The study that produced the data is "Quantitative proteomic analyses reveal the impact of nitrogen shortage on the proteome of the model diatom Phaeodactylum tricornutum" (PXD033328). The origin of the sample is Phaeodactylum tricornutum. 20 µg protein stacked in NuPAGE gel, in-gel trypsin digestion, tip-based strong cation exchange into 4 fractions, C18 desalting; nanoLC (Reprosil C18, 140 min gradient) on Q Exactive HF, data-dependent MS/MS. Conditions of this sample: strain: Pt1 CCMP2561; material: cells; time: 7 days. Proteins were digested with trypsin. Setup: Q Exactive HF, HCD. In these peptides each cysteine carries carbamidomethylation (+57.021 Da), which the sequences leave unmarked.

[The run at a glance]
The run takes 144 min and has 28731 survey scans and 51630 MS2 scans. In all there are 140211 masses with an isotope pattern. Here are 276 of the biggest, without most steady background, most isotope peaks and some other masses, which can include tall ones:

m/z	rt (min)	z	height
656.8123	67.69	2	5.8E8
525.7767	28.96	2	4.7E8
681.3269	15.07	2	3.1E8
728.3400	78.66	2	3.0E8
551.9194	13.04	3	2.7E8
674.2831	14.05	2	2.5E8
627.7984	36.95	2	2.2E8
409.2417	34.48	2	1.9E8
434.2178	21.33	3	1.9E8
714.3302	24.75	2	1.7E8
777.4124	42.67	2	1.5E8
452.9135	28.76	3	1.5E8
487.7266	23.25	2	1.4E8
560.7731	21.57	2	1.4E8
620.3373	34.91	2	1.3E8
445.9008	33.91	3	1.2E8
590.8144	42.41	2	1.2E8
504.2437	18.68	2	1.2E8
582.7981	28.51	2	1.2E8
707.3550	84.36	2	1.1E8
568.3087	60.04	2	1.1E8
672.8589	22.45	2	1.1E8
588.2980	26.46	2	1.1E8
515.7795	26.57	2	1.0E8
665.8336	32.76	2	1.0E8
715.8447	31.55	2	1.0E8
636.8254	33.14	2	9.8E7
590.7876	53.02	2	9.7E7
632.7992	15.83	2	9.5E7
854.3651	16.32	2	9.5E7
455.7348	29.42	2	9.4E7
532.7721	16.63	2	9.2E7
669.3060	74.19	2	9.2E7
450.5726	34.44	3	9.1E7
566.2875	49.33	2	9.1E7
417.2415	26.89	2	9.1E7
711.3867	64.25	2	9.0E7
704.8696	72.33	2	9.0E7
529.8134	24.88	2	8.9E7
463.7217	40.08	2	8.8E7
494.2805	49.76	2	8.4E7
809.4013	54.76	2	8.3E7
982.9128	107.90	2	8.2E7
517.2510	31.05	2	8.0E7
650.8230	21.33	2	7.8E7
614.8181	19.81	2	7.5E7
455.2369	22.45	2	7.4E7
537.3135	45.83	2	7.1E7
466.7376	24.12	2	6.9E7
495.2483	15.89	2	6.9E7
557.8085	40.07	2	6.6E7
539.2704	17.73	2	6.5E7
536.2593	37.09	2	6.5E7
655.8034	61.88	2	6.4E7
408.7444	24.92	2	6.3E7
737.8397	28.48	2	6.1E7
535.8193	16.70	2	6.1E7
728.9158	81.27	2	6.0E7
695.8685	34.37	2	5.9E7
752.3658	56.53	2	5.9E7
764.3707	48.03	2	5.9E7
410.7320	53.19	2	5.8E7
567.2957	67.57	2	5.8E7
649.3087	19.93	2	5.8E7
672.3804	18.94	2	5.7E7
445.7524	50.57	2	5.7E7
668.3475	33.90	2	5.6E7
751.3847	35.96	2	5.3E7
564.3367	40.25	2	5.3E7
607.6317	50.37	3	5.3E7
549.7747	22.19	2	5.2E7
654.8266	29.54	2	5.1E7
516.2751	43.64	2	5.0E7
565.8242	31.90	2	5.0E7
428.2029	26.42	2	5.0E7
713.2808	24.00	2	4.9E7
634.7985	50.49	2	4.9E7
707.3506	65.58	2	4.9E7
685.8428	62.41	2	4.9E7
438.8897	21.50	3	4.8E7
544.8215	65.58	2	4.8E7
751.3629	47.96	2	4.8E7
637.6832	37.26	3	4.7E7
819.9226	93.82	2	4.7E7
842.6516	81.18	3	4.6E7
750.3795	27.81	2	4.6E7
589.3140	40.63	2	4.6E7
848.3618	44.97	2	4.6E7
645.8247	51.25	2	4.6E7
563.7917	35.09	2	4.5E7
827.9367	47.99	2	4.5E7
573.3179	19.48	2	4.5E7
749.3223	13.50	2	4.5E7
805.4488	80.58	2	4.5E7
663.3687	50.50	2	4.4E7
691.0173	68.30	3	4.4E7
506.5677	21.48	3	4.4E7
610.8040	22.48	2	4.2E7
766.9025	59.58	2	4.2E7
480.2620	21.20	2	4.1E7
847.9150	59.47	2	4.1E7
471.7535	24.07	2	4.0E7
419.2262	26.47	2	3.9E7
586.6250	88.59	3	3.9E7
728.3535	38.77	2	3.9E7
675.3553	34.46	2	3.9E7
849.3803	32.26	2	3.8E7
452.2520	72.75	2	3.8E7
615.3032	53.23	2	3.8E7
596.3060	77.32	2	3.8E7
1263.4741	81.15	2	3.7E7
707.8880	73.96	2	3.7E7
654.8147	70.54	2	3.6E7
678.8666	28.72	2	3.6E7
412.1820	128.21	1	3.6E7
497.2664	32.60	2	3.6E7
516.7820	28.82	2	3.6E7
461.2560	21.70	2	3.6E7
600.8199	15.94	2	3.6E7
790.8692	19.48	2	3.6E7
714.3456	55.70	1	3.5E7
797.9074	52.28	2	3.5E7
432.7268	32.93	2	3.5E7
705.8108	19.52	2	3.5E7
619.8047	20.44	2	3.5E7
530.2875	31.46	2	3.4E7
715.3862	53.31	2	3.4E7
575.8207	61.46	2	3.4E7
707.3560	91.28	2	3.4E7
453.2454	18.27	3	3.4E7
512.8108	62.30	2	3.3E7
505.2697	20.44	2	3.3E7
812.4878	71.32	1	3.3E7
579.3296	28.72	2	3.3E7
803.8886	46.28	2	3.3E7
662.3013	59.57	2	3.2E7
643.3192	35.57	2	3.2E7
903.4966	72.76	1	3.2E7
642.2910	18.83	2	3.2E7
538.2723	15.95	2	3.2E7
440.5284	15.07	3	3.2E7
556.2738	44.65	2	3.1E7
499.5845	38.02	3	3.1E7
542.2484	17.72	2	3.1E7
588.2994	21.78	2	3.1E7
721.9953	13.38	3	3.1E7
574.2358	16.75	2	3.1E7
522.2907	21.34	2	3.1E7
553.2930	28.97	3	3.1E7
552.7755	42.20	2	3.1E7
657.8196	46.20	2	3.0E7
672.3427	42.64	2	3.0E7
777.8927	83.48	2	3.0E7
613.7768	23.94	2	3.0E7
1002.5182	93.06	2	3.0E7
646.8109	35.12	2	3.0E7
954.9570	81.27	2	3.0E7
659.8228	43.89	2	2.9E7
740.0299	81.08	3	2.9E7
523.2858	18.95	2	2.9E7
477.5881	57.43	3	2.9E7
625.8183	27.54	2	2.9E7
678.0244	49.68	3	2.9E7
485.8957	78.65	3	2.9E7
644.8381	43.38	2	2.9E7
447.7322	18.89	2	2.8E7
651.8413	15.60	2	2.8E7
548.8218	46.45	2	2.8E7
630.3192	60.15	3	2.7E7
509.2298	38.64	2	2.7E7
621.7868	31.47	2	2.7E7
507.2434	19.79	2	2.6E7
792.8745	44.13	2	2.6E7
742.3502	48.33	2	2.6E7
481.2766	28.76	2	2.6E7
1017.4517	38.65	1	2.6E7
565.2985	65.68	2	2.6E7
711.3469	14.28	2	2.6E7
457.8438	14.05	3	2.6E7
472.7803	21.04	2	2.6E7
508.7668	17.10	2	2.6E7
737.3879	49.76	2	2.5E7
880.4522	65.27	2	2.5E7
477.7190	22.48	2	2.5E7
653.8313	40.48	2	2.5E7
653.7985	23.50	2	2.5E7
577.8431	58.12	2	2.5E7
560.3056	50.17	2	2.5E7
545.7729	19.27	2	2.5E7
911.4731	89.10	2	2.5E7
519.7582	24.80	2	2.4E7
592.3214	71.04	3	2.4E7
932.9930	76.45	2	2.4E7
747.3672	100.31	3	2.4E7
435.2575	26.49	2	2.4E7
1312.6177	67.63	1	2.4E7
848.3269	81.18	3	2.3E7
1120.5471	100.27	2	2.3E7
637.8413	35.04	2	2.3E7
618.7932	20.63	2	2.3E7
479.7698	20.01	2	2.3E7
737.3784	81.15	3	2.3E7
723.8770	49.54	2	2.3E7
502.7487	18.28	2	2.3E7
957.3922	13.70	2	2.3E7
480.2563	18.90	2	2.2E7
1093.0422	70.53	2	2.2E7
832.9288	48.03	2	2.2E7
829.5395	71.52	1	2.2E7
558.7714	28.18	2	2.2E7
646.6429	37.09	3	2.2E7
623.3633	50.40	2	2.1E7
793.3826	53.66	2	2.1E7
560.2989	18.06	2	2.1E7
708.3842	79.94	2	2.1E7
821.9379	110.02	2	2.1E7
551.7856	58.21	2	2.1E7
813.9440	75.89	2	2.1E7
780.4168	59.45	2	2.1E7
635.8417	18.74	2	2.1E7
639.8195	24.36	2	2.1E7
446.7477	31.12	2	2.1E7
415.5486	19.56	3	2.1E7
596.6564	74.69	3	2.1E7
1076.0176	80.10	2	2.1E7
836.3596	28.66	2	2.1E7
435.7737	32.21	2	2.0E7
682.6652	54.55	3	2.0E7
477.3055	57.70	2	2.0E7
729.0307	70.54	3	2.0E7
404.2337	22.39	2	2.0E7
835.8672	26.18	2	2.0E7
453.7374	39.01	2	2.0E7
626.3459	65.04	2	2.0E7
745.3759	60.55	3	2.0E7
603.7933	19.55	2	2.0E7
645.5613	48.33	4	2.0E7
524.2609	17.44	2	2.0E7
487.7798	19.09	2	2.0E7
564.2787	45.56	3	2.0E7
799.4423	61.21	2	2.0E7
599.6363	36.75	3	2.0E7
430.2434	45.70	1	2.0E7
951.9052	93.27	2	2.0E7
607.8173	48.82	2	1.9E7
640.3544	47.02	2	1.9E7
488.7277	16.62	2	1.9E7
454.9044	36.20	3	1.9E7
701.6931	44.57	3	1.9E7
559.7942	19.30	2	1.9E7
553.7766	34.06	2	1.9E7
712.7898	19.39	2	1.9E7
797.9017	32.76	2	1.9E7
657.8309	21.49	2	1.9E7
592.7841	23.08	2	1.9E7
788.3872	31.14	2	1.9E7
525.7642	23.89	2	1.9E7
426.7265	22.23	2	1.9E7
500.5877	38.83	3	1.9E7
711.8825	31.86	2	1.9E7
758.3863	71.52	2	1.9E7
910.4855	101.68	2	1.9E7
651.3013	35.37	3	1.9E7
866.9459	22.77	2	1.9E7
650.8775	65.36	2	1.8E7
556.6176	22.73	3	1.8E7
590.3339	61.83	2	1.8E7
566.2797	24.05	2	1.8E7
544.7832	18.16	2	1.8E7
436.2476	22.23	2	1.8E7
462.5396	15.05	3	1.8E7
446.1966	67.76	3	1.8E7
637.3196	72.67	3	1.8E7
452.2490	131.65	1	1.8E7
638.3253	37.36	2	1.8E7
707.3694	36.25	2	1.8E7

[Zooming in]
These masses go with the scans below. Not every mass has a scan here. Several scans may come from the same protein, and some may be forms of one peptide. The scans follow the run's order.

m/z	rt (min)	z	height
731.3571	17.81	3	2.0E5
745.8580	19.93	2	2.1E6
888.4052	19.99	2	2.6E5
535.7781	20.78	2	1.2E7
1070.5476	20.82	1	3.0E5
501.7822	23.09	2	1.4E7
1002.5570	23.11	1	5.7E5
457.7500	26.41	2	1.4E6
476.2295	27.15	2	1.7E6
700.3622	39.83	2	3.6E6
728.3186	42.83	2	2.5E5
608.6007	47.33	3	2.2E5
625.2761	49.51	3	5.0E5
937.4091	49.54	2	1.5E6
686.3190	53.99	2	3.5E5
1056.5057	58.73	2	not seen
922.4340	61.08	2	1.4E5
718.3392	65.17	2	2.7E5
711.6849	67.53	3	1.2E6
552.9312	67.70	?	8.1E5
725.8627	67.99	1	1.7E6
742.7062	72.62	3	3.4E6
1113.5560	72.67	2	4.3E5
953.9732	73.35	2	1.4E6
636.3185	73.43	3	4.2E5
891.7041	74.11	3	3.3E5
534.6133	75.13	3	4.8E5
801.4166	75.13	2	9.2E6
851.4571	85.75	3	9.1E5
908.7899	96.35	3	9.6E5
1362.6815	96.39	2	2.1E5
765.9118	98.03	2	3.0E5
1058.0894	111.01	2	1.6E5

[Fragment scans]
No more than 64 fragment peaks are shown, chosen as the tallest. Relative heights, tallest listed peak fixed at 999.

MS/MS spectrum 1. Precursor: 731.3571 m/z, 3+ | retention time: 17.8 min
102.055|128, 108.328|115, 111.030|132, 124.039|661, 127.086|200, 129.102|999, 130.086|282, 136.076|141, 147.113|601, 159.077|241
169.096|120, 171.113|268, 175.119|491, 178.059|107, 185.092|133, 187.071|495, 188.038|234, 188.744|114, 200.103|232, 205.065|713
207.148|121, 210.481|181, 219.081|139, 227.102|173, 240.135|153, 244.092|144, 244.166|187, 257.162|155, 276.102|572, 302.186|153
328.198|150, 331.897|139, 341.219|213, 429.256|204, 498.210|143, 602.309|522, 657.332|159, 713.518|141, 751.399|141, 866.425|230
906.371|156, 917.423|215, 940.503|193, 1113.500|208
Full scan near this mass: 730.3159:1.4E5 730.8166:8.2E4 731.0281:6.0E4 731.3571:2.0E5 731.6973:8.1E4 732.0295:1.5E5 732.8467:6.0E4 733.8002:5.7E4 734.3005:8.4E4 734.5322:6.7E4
Candidate peptides: unassigned

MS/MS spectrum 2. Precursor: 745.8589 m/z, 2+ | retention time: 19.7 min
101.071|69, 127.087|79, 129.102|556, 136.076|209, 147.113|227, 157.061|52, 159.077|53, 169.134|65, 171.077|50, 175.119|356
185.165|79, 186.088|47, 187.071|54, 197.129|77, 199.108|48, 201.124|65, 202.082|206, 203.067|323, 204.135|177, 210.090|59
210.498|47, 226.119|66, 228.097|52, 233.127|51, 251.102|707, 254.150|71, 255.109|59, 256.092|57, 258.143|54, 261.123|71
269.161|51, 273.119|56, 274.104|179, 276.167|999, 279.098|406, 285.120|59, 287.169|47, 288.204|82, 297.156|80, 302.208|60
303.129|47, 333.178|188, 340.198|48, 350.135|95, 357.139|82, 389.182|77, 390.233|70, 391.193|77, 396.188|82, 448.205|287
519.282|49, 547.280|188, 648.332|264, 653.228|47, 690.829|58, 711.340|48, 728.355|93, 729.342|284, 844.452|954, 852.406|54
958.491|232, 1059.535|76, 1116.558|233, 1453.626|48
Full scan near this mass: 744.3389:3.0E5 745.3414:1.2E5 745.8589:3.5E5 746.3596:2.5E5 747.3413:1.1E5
Candidate peptides:
  SDATGTNPVTGVDTR - 99%
Source protein: Pentapeptide repeat-containing protein (PTTT1_LOCUS52444, A0A8J9XA72)
Ion assignments: 276.167 y2; 844.452 y8; 175.119 y1; 203.067 b2; 648.332 y6; 1116.558 y11; 958.491 y9; 547.280 y5; 274.104 b3; 357.139 b4-H2O; 391.193 y3; 197.129 internal PV; 1059.535 y10; 201.124 internal VT; 169.134 internal PV-CO; 255.109 internal GTN-H2O; 256.092 b3-H2O; 273.119 internal GTN; 258.143 internal VTG; 187.071 internal DA; 159.077 internal TG

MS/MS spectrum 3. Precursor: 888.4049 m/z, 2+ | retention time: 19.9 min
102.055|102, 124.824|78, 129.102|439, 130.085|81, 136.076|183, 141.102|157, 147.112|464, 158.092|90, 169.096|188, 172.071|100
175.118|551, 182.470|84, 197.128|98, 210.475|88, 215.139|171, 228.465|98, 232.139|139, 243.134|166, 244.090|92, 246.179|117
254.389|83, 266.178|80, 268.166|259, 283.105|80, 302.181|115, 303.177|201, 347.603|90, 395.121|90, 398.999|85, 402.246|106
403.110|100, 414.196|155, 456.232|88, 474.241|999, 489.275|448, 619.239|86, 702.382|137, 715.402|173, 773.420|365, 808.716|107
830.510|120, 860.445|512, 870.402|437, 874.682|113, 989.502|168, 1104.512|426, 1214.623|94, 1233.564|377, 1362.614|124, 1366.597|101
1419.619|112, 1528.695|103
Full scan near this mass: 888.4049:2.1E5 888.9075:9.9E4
Candidate peptides:
  LENGEEDESANVSVAGR - 99%
Source protein: Lysine--tRNA ligase (PHATRDRAFT_32202, B7FQH9)
Ion assignments: 175.118 y1; 860.445 y9; 489.275 y5; 1104.512 y11; 1233.564 y12; 773.420 y8; 303.177 y3; 215.139 a2; 989.502 y10; 243.134 b2; 414.196 b4; 232.139 y2; 702.382 y7; 1362.614 y13; 1419.619 y14; 402.246 y4; 102.055 E immonium; 172.071 internal NG; 244.090 internal EN; 158.092 y1-NH3

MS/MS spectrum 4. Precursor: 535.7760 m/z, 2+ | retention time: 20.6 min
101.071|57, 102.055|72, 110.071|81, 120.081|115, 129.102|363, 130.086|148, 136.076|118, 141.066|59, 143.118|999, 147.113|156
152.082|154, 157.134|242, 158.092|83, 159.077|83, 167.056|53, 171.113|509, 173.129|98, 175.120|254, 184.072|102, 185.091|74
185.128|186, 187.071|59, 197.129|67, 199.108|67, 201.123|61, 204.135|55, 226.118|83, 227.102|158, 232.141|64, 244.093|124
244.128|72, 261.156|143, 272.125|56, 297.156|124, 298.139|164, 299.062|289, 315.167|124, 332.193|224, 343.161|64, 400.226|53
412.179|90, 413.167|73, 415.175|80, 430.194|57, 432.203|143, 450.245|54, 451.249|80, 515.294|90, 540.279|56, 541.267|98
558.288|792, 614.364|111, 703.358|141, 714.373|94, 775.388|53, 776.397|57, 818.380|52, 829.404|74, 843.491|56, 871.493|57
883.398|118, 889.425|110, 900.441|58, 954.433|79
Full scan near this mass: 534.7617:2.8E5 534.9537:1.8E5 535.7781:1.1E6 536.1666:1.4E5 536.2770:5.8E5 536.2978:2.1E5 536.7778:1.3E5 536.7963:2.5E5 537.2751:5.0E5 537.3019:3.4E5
Candidate peptides:
  GLADGVPEANK - 99%
Source protein: Tr-type G domain-containing protein (PHATRDRAFT_35766, B7FZ72)
Ion assignments: 143.118 a2; 558.288 y5; 171.113 b2; 129.102 y1-H2O; 157.134 internal LA-CO; 332.193 y3; 185.128 internal LA; 298.139 internal PEA; 227.102 internal PE; 147.113 y1; 130.086 y1-NH3; 261.156 y2; 315.167 y3-NH3; 244.093 internal ADG; 541.267 y5-NH3; 714.373 y7; 159.077 internal AD-CO; 829.404 y8; 102.055 E immonium; 244.128 y2-NH3; 199.108 internal PE-CO; 197.129 internal VP; 343.161 internal ADGV; 187.071 internal AD; 900.441 y9; 272.125 internal DGV; 540.279 y5-H2O

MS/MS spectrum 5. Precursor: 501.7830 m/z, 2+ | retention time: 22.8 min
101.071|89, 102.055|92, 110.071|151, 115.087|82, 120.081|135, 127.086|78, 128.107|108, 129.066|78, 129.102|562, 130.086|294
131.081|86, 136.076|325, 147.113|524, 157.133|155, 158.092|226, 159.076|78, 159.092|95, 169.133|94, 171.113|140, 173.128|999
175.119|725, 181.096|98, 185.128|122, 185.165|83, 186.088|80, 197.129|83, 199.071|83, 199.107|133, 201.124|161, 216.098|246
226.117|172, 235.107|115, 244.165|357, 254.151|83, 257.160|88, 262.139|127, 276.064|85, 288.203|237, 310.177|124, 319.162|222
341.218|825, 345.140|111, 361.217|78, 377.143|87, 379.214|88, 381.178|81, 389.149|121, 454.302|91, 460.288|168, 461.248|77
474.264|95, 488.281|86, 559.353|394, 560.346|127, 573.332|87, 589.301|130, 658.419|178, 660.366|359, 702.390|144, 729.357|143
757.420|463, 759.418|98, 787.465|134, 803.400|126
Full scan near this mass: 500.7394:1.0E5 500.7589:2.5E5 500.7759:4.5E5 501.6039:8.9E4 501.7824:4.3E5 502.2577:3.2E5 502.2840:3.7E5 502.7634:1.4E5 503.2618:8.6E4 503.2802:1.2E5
Candidate peptides:
  TNEVVVSVR - 99%
Source protein: Tr-type G domain-containing protein (PHATRDRAFT_35766, B7FZ72)
Ion assignments: 175.119 y1; 559.353 y5; 216.098 b2; 158.092 y1-NH3; 658.419 y6; 460.288 y4; 787.465 y7; 345.140 b3; 102.055 E immonium; 257.160 y2-NH3; 199.071 b2-NH3; 361.217 y3

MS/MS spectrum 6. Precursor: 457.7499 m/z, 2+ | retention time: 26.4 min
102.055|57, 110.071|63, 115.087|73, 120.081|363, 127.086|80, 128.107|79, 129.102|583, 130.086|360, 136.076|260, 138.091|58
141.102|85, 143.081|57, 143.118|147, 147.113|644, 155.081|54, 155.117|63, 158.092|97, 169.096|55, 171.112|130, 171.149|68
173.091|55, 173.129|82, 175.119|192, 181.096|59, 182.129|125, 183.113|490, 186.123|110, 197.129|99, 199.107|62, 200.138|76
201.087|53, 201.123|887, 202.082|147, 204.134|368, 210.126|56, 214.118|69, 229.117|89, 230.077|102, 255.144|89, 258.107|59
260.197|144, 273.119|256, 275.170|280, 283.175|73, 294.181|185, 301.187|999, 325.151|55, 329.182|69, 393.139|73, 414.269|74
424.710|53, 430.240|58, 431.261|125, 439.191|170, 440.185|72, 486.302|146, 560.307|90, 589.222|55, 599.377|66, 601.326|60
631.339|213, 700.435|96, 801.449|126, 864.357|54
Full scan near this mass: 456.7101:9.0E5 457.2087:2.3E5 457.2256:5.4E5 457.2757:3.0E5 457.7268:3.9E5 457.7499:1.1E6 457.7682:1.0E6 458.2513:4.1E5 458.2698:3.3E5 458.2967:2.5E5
Candidate peptides:
  DLSNAIPGK - 99%
Source protein: Uncharacterized protein (PHATRDRAFT_35224, B7FXX0)
Ion assignments: 301.187 y3; 201.123 a2; 147.113 y1; 129.102 y1-H2O; 204.134 y2; 130.086 y1-NH3; 273.119 internal SNA; 186.123 y2-H2O; 229.117 b2; 414.269 y4; 283.175 y3-H2O

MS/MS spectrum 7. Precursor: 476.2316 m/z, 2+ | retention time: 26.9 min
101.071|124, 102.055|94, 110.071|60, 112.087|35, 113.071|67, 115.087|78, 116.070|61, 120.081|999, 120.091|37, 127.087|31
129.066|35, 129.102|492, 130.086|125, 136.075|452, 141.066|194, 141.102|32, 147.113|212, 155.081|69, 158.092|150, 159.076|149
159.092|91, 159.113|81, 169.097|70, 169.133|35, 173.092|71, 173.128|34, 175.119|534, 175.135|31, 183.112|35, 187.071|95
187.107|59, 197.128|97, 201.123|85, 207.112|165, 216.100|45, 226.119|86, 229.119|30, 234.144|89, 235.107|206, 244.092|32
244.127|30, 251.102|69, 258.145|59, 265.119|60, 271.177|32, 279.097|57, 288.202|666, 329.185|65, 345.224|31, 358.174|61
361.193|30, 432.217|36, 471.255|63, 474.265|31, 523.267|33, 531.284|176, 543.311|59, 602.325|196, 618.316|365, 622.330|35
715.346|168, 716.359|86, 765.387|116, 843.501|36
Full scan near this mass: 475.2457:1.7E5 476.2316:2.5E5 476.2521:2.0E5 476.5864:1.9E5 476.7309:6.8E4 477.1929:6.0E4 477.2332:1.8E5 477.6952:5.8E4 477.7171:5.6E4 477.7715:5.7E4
Candidate peptides:
  ADFSGADLR - 99%
Source protein: Pentapeptide repeat-containing protein (PTTT1_LOCUS52444, A0A8J9XA72)
Ion assignments: 120.081 F immonium; 288.202 y2; 175.119 y1; 618.316 y6; 235.107 internal FS; 531.284 y5; 207.112 internal FS-CO; 158.092 y1-NH3; 159.076 a2; 101.071 internal GA-CO; 765.387 y7; 187.071 b2; 201.123 internal DL-CO; 112.087 R-NH3 immonium; 129.066 internal GA; 244.092 internal GAD; 271.177 y2-NH3; 474.265 y4; 229.119 internal DL

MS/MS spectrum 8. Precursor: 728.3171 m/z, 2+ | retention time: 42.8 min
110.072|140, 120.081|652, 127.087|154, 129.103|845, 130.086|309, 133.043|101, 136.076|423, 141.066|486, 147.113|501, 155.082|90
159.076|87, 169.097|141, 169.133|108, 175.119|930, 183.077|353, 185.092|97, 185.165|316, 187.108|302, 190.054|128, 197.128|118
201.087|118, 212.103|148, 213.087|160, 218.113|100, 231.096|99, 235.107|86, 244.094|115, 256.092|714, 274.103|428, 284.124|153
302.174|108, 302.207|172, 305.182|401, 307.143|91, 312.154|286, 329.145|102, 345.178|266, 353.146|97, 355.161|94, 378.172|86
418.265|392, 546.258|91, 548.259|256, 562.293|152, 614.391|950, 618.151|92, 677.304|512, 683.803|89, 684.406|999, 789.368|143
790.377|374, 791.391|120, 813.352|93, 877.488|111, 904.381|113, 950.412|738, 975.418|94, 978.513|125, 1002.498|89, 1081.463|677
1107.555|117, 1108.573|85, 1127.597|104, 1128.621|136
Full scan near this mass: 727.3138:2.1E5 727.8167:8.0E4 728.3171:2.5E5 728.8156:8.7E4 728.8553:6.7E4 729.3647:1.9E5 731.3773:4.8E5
Candidate peptides: unknown

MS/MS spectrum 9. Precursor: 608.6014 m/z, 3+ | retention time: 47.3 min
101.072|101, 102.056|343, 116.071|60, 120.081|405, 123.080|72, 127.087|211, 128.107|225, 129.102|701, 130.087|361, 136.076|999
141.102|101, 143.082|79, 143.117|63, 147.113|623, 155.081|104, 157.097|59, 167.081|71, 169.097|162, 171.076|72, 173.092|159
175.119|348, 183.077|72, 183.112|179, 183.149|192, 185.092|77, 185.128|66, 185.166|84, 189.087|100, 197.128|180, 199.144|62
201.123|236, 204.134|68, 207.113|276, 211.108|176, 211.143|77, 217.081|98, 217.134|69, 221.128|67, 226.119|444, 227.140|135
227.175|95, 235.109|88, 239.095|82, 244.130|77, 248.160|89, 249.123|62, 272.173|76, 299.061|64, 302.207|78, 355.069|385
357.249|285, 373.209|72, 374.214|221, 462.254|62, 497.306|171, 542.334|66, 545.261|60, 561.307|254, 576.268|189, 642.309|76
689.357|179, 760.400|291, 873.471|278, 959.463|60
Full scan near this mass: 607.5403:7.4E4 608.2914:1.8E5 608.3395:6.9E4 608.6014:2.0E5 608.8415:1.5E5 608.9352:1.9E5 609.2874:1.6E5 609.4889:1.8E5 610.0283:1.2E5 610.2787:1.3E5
Candidate peptides: unidentified

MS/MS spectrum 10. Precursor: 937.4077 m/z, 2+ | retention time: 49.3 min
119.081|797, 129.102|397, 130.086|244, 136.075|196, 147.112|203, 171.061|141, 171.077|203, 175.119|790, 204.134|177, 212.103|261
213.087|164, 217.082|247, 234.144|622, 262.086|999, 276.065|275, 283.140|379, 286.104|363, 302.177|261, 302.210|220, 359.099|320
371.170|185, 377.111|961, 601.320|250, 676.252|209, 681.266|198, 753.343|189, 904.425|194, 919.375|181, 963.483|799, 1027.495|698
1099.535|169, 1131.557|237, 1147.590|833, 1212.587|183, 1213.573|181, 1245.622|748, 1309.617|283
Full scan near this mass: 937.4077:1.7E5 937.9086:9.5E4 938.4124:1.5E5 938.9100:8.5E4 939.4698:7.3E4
Candidate peptides:
  TCDTSPNAPLCM[+15.9949]YISK - 90%
Source protein: Tr-type G domain-containing protein (PHATRDRAFT_35766, B7FZ72)
Ion assignments: 262.086 b2; 377.111 b3; 1245.622 y11-CH4SO; 1027.495 y8; 234.144 y2; 129.102 y1-H2O; 283.140 internal PNA; 359.099 b3-H2O; 1309.617 y11; 130.086 y1-NH3; 147.112 y1; 136.075 Y immonium; 1212.587 y10

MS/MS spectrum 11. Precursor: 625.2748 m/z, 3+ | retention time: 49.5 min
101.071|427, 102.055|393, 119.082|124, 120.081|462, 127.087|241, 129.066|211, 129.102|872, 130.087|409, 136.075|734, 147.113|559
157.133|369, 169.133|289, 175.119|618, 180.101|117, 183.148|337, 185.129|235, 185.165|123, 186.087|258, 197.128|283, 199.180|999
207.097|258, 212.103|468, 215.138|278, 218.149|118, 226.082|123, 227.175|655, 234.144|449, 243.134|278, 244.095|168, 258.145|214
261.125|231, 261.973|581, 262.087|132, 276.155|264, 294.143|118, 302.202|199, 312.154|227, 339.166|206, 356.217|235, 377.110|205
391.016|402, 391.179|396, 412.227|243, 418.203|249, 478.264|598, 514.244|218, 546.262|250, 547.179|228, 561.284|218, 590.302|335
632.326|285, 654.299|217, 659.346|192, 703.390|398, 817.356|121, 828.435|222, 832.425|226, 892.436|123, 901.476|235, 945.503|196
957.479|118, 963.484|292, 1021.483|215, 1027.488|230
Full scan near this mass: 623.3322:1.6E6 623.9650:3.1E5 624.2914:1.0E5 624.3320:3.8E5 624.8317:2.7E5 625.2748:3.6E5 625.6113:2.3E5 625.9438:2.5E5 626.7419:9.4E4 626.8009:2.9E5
Same neutral mass as scan 10, at another charge and at about the same time. Recurring here: scan 10's b2, b3, y1, y2 and y8.
Candidate peptides:
  TCDTSPNAPLCM[+15.9949]YISK - 90%
Source protein: Tr-type G domain-containing protein (PHATRDRAFT_35766, B7FZ72)
Ion assignments: 129.102 y1-H2O; 136.075 Y immonium; 147.113 y1; 234.144 y2; 130.087 y1-NH3; 1027.488 y8; 547.179 b5-H2O; 514.244 y8^2; 377.110 b3; 262.087 b2; 817.356 y6

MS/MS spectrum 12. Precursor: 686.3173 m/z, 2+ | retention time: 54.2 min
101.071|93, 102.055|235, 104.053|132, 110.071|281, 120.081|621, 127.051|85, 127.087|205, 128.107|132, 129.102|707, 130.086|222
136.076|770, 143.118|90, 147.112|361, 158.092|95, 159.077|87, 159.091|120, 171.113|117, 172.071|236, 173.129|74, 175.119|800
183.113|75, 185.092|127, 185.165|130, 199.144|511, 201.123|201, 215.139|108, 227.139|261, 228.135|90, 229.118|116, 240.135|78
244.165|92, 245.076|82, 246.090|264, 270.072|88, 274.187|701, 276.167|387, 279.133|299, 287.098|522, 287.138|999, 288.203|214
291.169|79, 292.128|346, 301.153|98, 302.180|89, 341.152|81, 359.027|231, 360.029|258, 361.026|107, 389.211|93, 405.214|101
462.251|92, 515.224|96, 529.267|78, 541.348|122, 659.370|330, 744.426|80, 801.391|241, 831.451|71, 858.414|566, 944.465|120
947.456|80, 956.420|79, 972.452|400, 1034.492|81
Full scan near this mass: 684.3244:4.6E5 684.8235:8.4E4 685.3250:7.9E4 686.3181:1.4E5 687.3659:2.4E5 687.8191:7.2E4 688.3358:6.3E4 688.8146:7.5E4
Candidate peptides:
  GNDLNGPWEDVR - 99%
Source protein: Uncharacterized protein (PHATRDRAFT_35224, B7FXX0)
Ion assignments: 175.119 y1; 274.187 y2; 858.414 y7; 287.098 b3; 972.452 y8; 801.391 y6; 172.071 b2; 102.055 E immonium; 159.091 W immonium; 158.092 y1-NH3; 389.211 y3; 270.072 b3-NH3

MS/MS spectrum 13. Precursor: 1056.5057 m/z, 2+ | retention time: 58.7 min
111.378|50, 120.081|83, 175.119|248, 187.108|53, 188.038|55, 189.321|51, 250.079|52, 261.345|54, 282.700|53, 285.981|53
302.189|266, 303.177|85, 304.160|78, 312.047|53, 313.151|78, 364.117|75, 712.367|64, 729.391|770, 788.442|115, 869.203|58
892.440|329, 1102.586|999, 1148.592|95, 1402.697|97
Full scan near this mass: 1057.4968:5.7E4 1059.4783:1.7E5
Candidate peptides:
  GSSVDSLM[+15.9949]TDPIYPGTAVER picked at isotope +1 - 90%
Source protein: Uncharacterized protein (PHATRDRAFT_35224, B7FXX0)
Ion assignments: 1102.586 y10; 729.391 y7; 892.440 y8; 175.119 y1; 313.151 b4-H2O; 304.160 y2; 364.117 internal M[+15.9949]TD; 712.367 y7-NH3; 187.108 internal SV

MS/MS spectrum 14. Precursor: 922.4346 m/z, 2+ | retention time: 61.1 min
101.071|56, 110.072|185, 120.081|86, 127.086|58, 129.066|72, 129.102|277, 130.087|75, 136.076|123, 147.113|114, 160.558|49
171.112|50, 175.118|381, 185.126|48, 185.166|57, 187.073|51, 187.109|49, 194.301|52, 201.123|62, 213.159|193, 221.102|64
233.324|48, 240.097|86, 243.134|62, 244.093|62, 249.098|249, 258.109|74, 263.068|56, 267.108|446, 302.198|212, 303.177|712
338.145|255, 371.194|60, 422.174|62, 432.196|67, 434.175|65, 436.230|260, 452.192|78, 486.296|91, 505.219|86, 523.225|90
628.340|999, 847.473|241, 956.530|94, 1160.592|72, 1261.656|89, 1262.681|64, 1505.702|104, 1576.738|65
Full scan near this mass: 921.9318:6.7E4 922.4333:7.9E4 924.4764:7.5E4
Candidate peptides:
  EHANAFSELTDPIDQR picked at isotope +1 - 90%
Source protein: Lysine--tRNA ligase (PHATRDRAFT_32202, B7FQH9)
Ion assignments: 628.340 y5; 303.177 y2; 267.108 b2; 175.118 y1; 338.145 b3; 249.098 b2-H2O; 110.072 H immonium; 523.225 b5; 120.081 F immonium; 505.219 b5-H2O; 452.192 b4; 434.175 b4-H2O; 243.134 internal EL; 244.093 internal DQ; 101.071 Q immonium

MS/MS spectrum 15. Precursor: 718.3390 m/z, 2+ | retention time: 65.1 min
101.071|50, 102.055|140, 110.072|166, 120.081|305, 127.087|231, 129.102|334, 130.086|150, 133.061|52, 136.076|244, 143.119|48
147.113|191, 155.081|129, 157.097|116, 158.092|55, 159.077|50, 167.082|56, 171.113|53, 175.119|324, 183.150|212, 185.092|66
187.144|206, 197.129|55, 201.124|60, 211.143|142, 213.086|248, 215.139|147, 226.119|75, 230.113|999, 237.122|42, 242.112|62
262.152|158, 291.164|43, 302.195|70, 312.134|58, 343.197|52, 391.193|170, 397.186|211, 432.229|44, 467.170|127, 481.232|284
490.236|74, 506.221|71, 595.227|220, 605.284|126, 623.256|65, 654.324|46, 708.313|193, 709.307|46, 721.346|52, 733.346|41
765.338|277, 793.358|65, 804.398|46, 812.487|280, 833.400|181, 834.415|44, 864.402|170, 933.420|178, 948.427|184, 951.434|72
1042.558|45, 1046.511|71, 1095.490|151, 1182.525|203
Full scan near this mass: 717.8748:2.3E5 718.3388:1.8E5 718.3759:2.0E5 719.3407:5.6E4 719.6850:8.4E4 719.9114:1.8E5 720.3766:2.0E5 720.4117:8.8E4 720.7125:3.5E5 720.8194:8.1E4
Candidate peptides:
  VGPSFDDLVDESR - 99%
Source protein: Membrane insertase YidC/Oxa/ALB C-terminal domain-containing protein (Albino3, B7G144)
Ion assignments: 129.102 a2; 175.119 y1; 120.081 F immonium; 1182.525 y10; 948.427 y8; 833.400 y7; 391.193 y3; 262.152 y2; 1095.490 y9; 102.055 E immonium; 605.284 y5; 157.097 b2; 506.221 y4; 242.112 internal GPS; 158.092 y1-NH3

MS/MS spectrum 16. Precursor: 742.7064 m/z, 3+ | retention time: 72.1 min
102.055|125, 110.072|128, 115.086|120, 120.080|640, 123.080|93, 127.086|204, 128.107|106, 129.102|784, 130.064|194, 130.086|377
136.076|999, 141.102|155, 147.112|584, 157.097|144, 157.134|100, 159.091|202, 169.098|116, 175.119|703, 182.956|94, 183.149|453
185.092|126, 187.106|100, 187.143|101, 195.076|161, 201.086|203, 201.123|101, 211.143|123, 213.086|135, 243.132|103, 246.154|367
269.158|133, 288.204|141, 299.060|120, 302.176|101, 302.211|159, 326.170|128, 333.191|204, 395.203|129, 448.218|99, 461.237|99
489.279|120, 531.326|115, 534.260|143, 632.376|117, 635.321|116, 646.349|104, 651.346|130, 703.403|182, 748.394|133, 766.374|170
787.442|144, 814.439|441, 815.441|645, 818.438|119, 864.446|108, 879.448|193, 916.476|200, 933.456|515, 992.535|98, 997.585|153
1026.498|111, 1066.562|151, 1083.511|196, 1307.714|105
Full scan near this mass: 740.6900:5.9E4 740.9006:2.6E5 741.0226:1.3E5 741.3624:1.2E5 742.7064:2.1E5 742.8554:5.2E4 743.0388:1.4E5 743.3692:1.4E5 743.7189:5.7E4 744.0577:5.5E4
Candidate peptides:
  YRVDTLYDGPLDDATATAIR - 99%
Source protein: Tr-type G domain-containing protein (PHATRDRAFT_35766, B7FZ72)
Ion assignments: 136.076 Y immonium; 175.119 y1; 933.456 y9; 1083.511 b9; 703.403 y7; 534.260 b4; 288.204 y2; 748.394 b6; 326.170 internal PLD; 818.438 y8; 632.376 y6; 635.321 b5; 531.326 y5; 1026.498 b8

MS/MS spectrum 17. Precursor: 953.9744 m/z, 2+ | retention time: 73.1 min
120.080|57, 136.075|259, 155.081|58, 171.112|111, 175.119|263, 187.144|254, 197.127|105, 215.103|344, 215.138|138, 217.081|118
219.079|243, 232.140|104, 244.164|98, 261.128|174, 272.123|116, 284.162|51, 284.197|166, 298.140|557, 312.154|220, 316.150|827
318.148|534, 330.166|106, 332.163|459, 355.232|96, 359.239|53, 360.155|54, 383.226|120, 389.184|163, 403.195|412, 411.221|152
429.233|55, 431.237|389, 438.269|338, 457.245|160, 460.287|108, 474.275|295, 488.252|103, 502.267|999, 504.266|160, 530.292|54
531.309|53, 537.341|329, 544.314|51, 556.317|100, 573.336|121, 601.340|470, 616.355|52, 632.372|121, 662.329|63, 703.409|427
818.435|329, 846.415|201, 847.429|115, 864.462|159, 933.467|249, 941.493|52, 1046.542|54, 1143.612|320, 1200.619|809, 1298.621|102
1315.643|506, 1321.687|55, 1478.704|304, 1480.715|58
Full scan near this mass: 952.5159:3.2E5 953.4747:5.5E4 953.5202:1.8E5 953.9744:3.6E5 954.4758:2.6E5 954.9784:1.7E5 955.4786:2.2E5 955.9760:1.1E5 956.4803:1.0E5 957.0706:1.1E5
Compared with scan 16, the neutral mass is about 319.16 Da lighter. Shared peaks include that scan's y1, y6, y7, y8 and y9. Shifted by that mass: that scan's b4 to 215.103 (b2 here), b5 to 316.150 (b3 here), b6 to 429.233 (b4 here).
Candidate peptides:
  VDTLYDGPLDDATATAIR - 99%
Source protein: Tr-type G domain-containing protein (PHATRDRAFT_35766, B7FZ72)
Ion assignments: 316.150 b3; 1200.619 y12; 298.140 b3-H2O; 1315.643 y13; 703.409 y7; 215.103 b2; 818.435 y8; 1478.704 y14; 175.119 y1; 136.075 Y immonium; 187.144 internal TL-CO; 933.467 y9; 312.154 internal DTL-H2O; 411.221 b4-H2O; 215.138 internal TL; 632.372 y6; 217.081 internal DT; 460.287 y4; 330.166 internal DTL; 197.127 internal TL-H2O; 1298.621 y13-NH3; 155.081 internal GP; 429.233 b4; 1046.542 y10; 359.239 y3

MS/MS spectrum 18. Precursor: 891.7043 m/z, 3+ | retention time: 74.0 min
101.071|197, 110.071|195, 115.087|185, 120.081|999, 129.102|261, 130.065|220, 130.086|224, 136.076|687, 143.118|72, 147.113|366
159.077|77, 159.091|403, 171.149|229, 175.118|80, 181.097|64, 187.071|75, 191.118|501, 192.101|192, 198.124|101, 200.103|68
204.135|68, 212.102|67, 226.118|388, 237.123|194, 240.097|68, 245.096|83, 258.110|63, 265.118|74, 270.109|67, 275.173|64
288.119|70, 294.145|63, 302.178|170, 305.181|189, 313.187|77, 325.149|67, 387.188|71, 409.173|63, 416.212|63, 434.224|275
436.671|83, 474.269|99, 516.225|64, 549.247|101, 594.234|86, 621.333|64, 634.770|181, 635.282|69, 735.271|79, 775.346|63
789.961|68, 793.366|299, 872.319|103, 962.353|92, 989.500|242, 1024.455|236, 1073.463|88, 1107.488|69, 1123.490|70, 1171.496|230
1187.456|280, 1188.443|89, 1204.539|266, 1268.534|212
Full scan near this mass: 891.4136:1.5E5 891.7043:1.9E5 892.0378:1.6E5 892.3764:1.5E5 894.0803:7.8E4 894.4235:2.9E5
Candidate peptides:
  AFPQCSFDHWEPM[+15.9949]SGSPFDEGTK - 90%
Source protein: Tr-type G domain-containing protein (PHATRDRAFT_35766, B7FZ72)
Ion assignments: 120.081 F immonium; 191.118 a2; 159.091 W immonium; 226.118 internal PQ; 147.113 y1; 793.366 y7; 434.224 y4; 1204.539 y12-CH4SO; 129.102 y1-H2O; 1024.455 y10; 1171.496 y11; 130.086 y1-NH3; 1268.534 y12; 101.071 Q immonium; 110.071 H immonium; 305.181 y3; 634.770 y12^2; 198.124 internal PQ-CO; 549.247 y5; 245.096 internal PM[+15.9949]; 735.271 internal PQCSFD; 159.077 internal GT; 187.071 internal EG; 288.119 internal EGT; 1107.488 y11-CH4SO; 270.109 internal EGT-H2O; 416.212 y4-H2O

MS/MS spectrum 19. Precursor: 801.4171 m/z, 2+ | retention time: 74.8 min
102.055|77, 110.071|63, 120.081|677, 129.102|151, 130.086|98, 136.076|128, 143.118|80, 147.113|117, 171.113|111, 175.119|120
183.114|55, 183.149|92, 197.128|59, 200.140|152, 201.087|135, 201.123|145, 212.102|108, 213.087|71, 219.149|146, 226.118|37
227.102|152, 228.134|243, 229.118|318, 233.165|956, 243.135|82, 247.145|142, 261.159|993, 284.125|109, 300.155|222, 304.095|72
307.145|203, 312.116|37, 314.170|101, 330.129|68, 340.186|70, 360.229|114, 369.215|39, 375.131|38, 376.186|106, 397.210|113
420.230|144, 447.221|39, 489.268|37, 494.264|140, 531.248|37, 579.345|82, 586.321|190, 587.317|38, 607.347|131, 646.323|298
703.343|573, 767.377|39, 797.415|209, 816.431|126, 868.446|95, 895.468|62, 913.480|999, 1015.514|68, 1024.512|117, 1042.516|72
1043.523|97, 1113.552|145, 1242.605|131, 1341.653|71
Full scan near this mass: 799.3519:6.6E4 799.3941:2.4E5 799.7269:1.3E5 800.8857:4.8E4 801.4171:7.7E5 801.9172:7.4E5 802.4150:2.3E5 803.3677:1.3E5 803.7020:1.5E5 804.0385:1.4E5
Candidate peptides:
  LFVEAEPLGPELCK - 99%
Source protein: Tr-type G domain-containing protein (PHATRDRAFT_35766, B7FZ72)
Ion assignments: 913.480 y8; 261.159 b2; 233.165 a2; 120.081 F immonium; 703.343 y6; 229.118 internal VE; 646.323 y5; 300.155 internal VEA; 307.145 y2; 227.102 internal EP; 129.102 y1-H2O; 219.149 internal FV-CO; 201.123 internal VE-CO; 1113.552 y10; 420.230 y3; 247.145 internal FV; 494.264 internal PLGPE; 201.087 internal EA; 1242.605 y11; 607.347 internal PLGPEL; 816.431 y7; 1024.512 y9-H2O; 147.113 y1; 360.229 b3; 397.210 internal EPLG; 171.113 internal LG; 284.125 internal GPE; 376.186 internal FVE; 130.086 y1-NH3; 243.135 internal EL; 143.118 internal LG-CO; 102.055 E immonium; 1042.516 y9; 1341.653 y12; 340.186 internal EPL; 330.129 internal EAE; 895.468 y8-H2O; 447.221 internal FVEA; 489.268 b4; 312.116 internal EAE-H2O

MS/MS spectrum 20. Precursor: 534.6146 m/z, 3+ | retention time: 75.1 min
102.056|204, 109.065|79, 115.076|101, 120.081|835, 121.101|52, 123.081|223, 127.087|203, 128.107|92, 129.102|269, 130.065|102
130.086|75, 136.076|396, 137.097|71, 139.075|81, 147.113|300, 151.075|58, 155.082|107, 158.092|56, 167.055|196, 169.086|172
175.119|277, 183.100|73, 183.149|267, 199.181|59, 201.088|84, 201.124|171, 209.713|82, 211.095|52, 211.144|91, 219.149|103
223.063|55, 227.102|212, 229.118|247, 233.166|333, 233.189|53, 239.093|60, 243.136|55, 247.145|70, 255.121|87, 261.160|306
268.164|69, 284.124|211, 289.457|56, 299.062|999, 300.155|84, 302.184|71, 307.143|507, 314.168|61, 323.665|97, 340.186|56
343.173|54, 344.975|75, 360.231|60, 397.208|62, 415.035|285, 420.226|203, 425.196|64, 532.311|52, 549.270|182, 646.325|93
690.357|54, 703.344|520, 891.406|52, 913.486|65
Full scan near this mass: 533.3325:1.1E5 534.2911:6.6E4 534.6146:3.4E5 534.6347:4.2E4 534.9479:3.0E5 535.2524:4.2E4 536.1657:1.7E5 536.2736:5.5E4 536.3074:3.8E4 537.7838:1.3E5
The same neutral mass as scan 19, at another charge and at about the same time. The peaks in common include scan 19's b2, b3, y1, y2, y3, y5, y6 and y8.
Candidate peptides:
  LFVEAEPLGPELCK - 99%
Source protein: Tr-type G domain-containing protein (PHATRDRAFT_35766, B7FZ72)
Ion assignments: 120.081 F immonium; 703.344 y6; 307.143 y2; 233.166 a2; 261.160 b2; 147.113 y1; 129.102 y1-H2O; 284.124 internal GPE; 102.056 E immonium; 420.226 y3; 549.270 y4; 323.665 y5^2; 646.325 y5; 300.155 internal VEA; 130.086 y1-NH3; 268.164 internal PLG; 913.486 y8; 397.208 internal EPLG; 360.231 b3; 340.186 internal EPL; 343.173 y6-H2O^2

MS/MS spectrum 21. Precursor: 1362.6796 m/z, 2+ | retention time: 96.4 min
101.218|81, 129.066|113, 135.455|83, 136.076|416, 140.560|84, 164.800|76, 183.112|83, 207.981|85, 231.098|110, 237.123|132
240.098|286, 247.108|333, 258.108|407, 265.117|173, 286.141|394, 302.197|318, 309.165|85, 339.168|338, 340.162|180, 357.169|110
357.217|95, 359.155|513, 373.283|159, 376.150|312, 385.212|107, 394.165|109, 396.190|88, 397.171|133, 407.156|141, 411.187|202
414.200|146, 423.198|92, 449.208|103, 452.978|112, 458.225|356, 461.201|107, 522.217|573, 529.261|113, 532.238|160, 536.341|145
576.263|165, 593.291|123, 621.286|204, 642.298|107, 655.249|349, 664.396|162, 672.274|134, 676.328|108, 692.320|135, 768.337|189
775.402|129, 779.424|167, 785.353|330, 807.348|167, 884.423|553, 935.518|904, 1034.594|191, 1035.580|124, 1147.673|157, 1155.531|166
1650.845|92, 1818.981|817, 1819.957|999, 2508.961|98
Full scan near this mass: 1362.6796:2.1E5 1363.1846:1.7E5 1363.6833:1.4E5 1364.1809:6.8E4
Candidate peptides:
  YTEQVADVPAGNTCALVGVDQYLLK - 99%
Source protein: Tr-type G domain-containing protein (PHATRDRAFT_35766, B7FZ72)
Ion assignments: 935.518 y8; 522.217 b4; 359.155 internal TEQ; 136.076 Y immonium; 286.141 internal VAD; 458.225 internal TEQV; 247.108 b2-H2O; 376.150 b3-H2O; 621.286 b5; 1034.594 y9; 340.162 internal PAGN; 265.117 b2; 807.348 b7; 779.424 y6; 664.396 y5; 373.283 y3; 1147.673 y10; 536.341 y4; 407.156 internal DQY; 692.320 b6; 237.123 a2; 593.291 a5; 394.165 b3; 1650.845 y15

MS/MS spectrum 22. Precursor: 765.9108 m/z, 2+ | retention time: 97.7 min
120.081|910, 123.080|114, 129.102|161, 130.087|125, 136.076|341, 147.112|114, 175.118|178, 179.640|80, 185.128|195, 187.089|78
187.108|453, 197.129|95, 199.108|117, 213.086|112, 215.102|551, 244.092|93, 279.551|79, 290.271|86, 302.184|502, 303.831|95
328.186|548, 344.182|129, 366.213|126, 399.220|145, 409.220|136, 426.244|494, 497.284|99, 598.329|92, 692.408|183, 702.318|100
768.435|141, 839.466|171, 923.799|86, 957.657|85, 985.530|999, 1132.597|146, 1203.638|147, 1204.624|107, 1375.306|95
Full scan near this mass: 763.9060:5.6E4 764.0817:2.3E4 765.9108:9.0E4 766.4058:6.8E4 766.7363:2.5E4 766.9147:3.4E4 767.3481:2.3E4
Candidate peptides:
  DVIAFPLLRPDSST - 90%
Source protein: Lysine--tRNA ligase (PHATRDRAFT_32202, B7FQH9)
Ion assignments: 985.530 y9; 120.081 F immonium; 215.102 b2; 328.186 b3; 187.108 a2; 185.128 internal IA; 692.408 internal PLLRPD; 1203.638 y11; 1132.597 y10; 399.220 b4; 213.086 internal PD

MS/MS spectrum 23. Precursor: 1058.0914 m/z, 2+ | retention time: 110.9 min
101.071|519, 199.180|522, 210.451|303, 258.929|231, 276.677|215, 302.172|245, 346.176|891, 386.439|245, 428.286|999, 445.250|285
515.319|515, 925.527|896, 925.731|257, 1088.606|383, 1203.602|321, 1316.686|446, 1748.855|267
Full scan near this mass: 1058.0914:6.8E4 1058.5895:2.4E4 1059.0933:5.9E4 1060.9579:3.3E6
Candidate peptides:
  LIQPTFVIDYPVDVSPLAK - 90%
Source protein: Lysine--tRNA ligase (PHATRDRAFT_32202, B7FQH9)
Ion assignments: 428.286 y4; 925.527 y9; 346.176 internal PTF; 199.180 a2; 101.071 Q immonium; 515.319 y5; 1316.686 y12; 1088.606 y10; 1203.602 y11

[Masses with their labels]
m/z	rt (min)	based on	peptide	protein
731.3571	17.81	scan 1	unassigned	-
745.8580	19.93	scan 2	SDATGTNPVTGVDTR	Pentapeptide repeat-containing protein (A0A8J9XA72)
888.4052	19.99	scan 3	LENGEEDESANVSVAGR	Lysine--tRNA ligase (B7FQH9)
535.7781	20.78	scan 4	GLADGVPEANK	Tr-type G domain-containing protein (B7FZ72)
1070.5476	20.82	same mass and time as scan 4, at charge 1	GLADGVPEANK	Tr-type G domain-containing protein (B7FZ72)
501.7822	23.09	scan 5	TNEVVVSVR	Tr-type G domain-containing protein (B7FZ72)
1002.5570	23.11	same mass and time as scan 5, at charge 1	TNEVVVSVR	Tr-type G domain-containing protein (B7FZ72)
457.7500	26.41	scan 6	DLSNAIPGK	Uncharacterized protein (B7FXX0)
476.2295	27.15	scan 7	ADFSGADLR	Pentapeptide repeat-containing protein (A0A8J9XA72)
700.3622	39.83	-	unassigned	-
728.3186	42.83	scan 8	unassigned	-
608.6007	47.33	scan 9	unassigned	-
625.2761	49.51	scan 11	TCDTSPNAPLCM[+15.9949]YISK	Tr-type G domain-containing protein (B7FZ72)
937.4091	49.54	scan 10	TCDTSPNAPLCM[+15.9949]YISK	Tr-type G domain-containing protein (B7FZ72)
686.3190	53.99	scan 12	GNDLNGPWEDVR	Uncharacterized protein (B7FXX0)
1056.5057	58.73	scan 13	GSSVDSLM[+15.9949]TDPIYPGTAVER picked at isotope +1	Uncharacterized protein (B7FXX0)
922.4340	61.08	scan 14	EHANAFSELTDPIDQR picked at isotope +1	Lysine--tRNA ligase (B7FQH9)
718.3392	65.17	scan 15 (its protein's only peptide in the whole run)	VGPSFDDLVDESR	Albino3 (rests on one peptide)
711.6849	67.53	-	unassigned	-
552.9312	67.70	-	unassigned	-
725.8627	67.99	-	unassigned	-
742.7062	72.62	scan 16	YRVDTLYDGPLDDATATAIR	Tr-type G domain-containing protein (B7FZ72)
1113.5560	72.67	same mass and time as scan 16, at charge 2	YRVDTLYDGPLDDATATAIR	Tr-type G domain-containing protein (B7FZ72)
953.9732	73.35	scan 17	VDTLYDGPLDDATATAIR	Tr-type G domain-containing protein (B7FZ72)
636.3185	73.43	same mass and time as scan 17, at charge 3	VDTLYDGPLDDATATAIR	Tr-type G domain-containing protein (B7FZ72)
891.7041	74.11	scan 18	AFPQCSFDHWEPM[+15.9949]SGSPFDEGTK	Tr-type G domain-containing protein (B7FZ72)
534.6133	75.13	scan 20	LFVEAEPLGPELCK	Tr-type G domain-containing protein (B7FZ72)
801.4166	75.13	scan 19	LFVEAEPLGPELCK	Tr-type G domain-containing protein (B7FZ72)
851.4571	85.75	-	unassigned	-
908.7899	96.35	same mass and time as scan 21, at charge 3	YTEQVADVPAGNTCALVGVDQYLLK	Tr-type G domain-containing protein (B7FZ72)
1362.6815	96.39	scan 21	YTEQVADVPAGNTCALVGVDQYLLK	Tr-type G domain-containing protein (B7FZ72)
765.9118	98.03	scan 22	DVIAFPLLRPDSST	Lysine--tRNA ligase (B7FQH9)
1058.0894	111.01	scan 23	LIQPTFVIDYPVDVSPLAK	Lysine--tRNA ligase (B7FQH9)

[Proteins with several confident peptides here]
- Scans 2 and 7: 2 peptides of Pentapeptide repeat-containing protein (PTTT1_LOCUS52444, A0A8J9XA72). These scans cover residues 25-33 and 89-103 of its 109 residues.
- Scans 3, 14, 22 and 23: 4 peptides of Lysine--tRNA ligase (PHATRDRAFT_32202, B7FQH9). These scans cover residues 30-46, 362-380, 400-415 and 472-485 of its 485 residues.
- Scans 4, 5, 10, 11, 16, 17, 18, 19, 20 and 21: 8 peptides of Tr-type G domain-containing protein (PHATRDRAFT_35766, B7FZ72). These scans cover residues 335-370, 427-451, 572-585, 778-809 and 813-823 of its 828 residues.
- Scans 6, 12 and 13: 3 peptides of Uncharacterized protein (PHATRDRAFT_35224, B7FXX0). These scans cover residues 56-75, 89-100 and 111-119 of its 269 residues.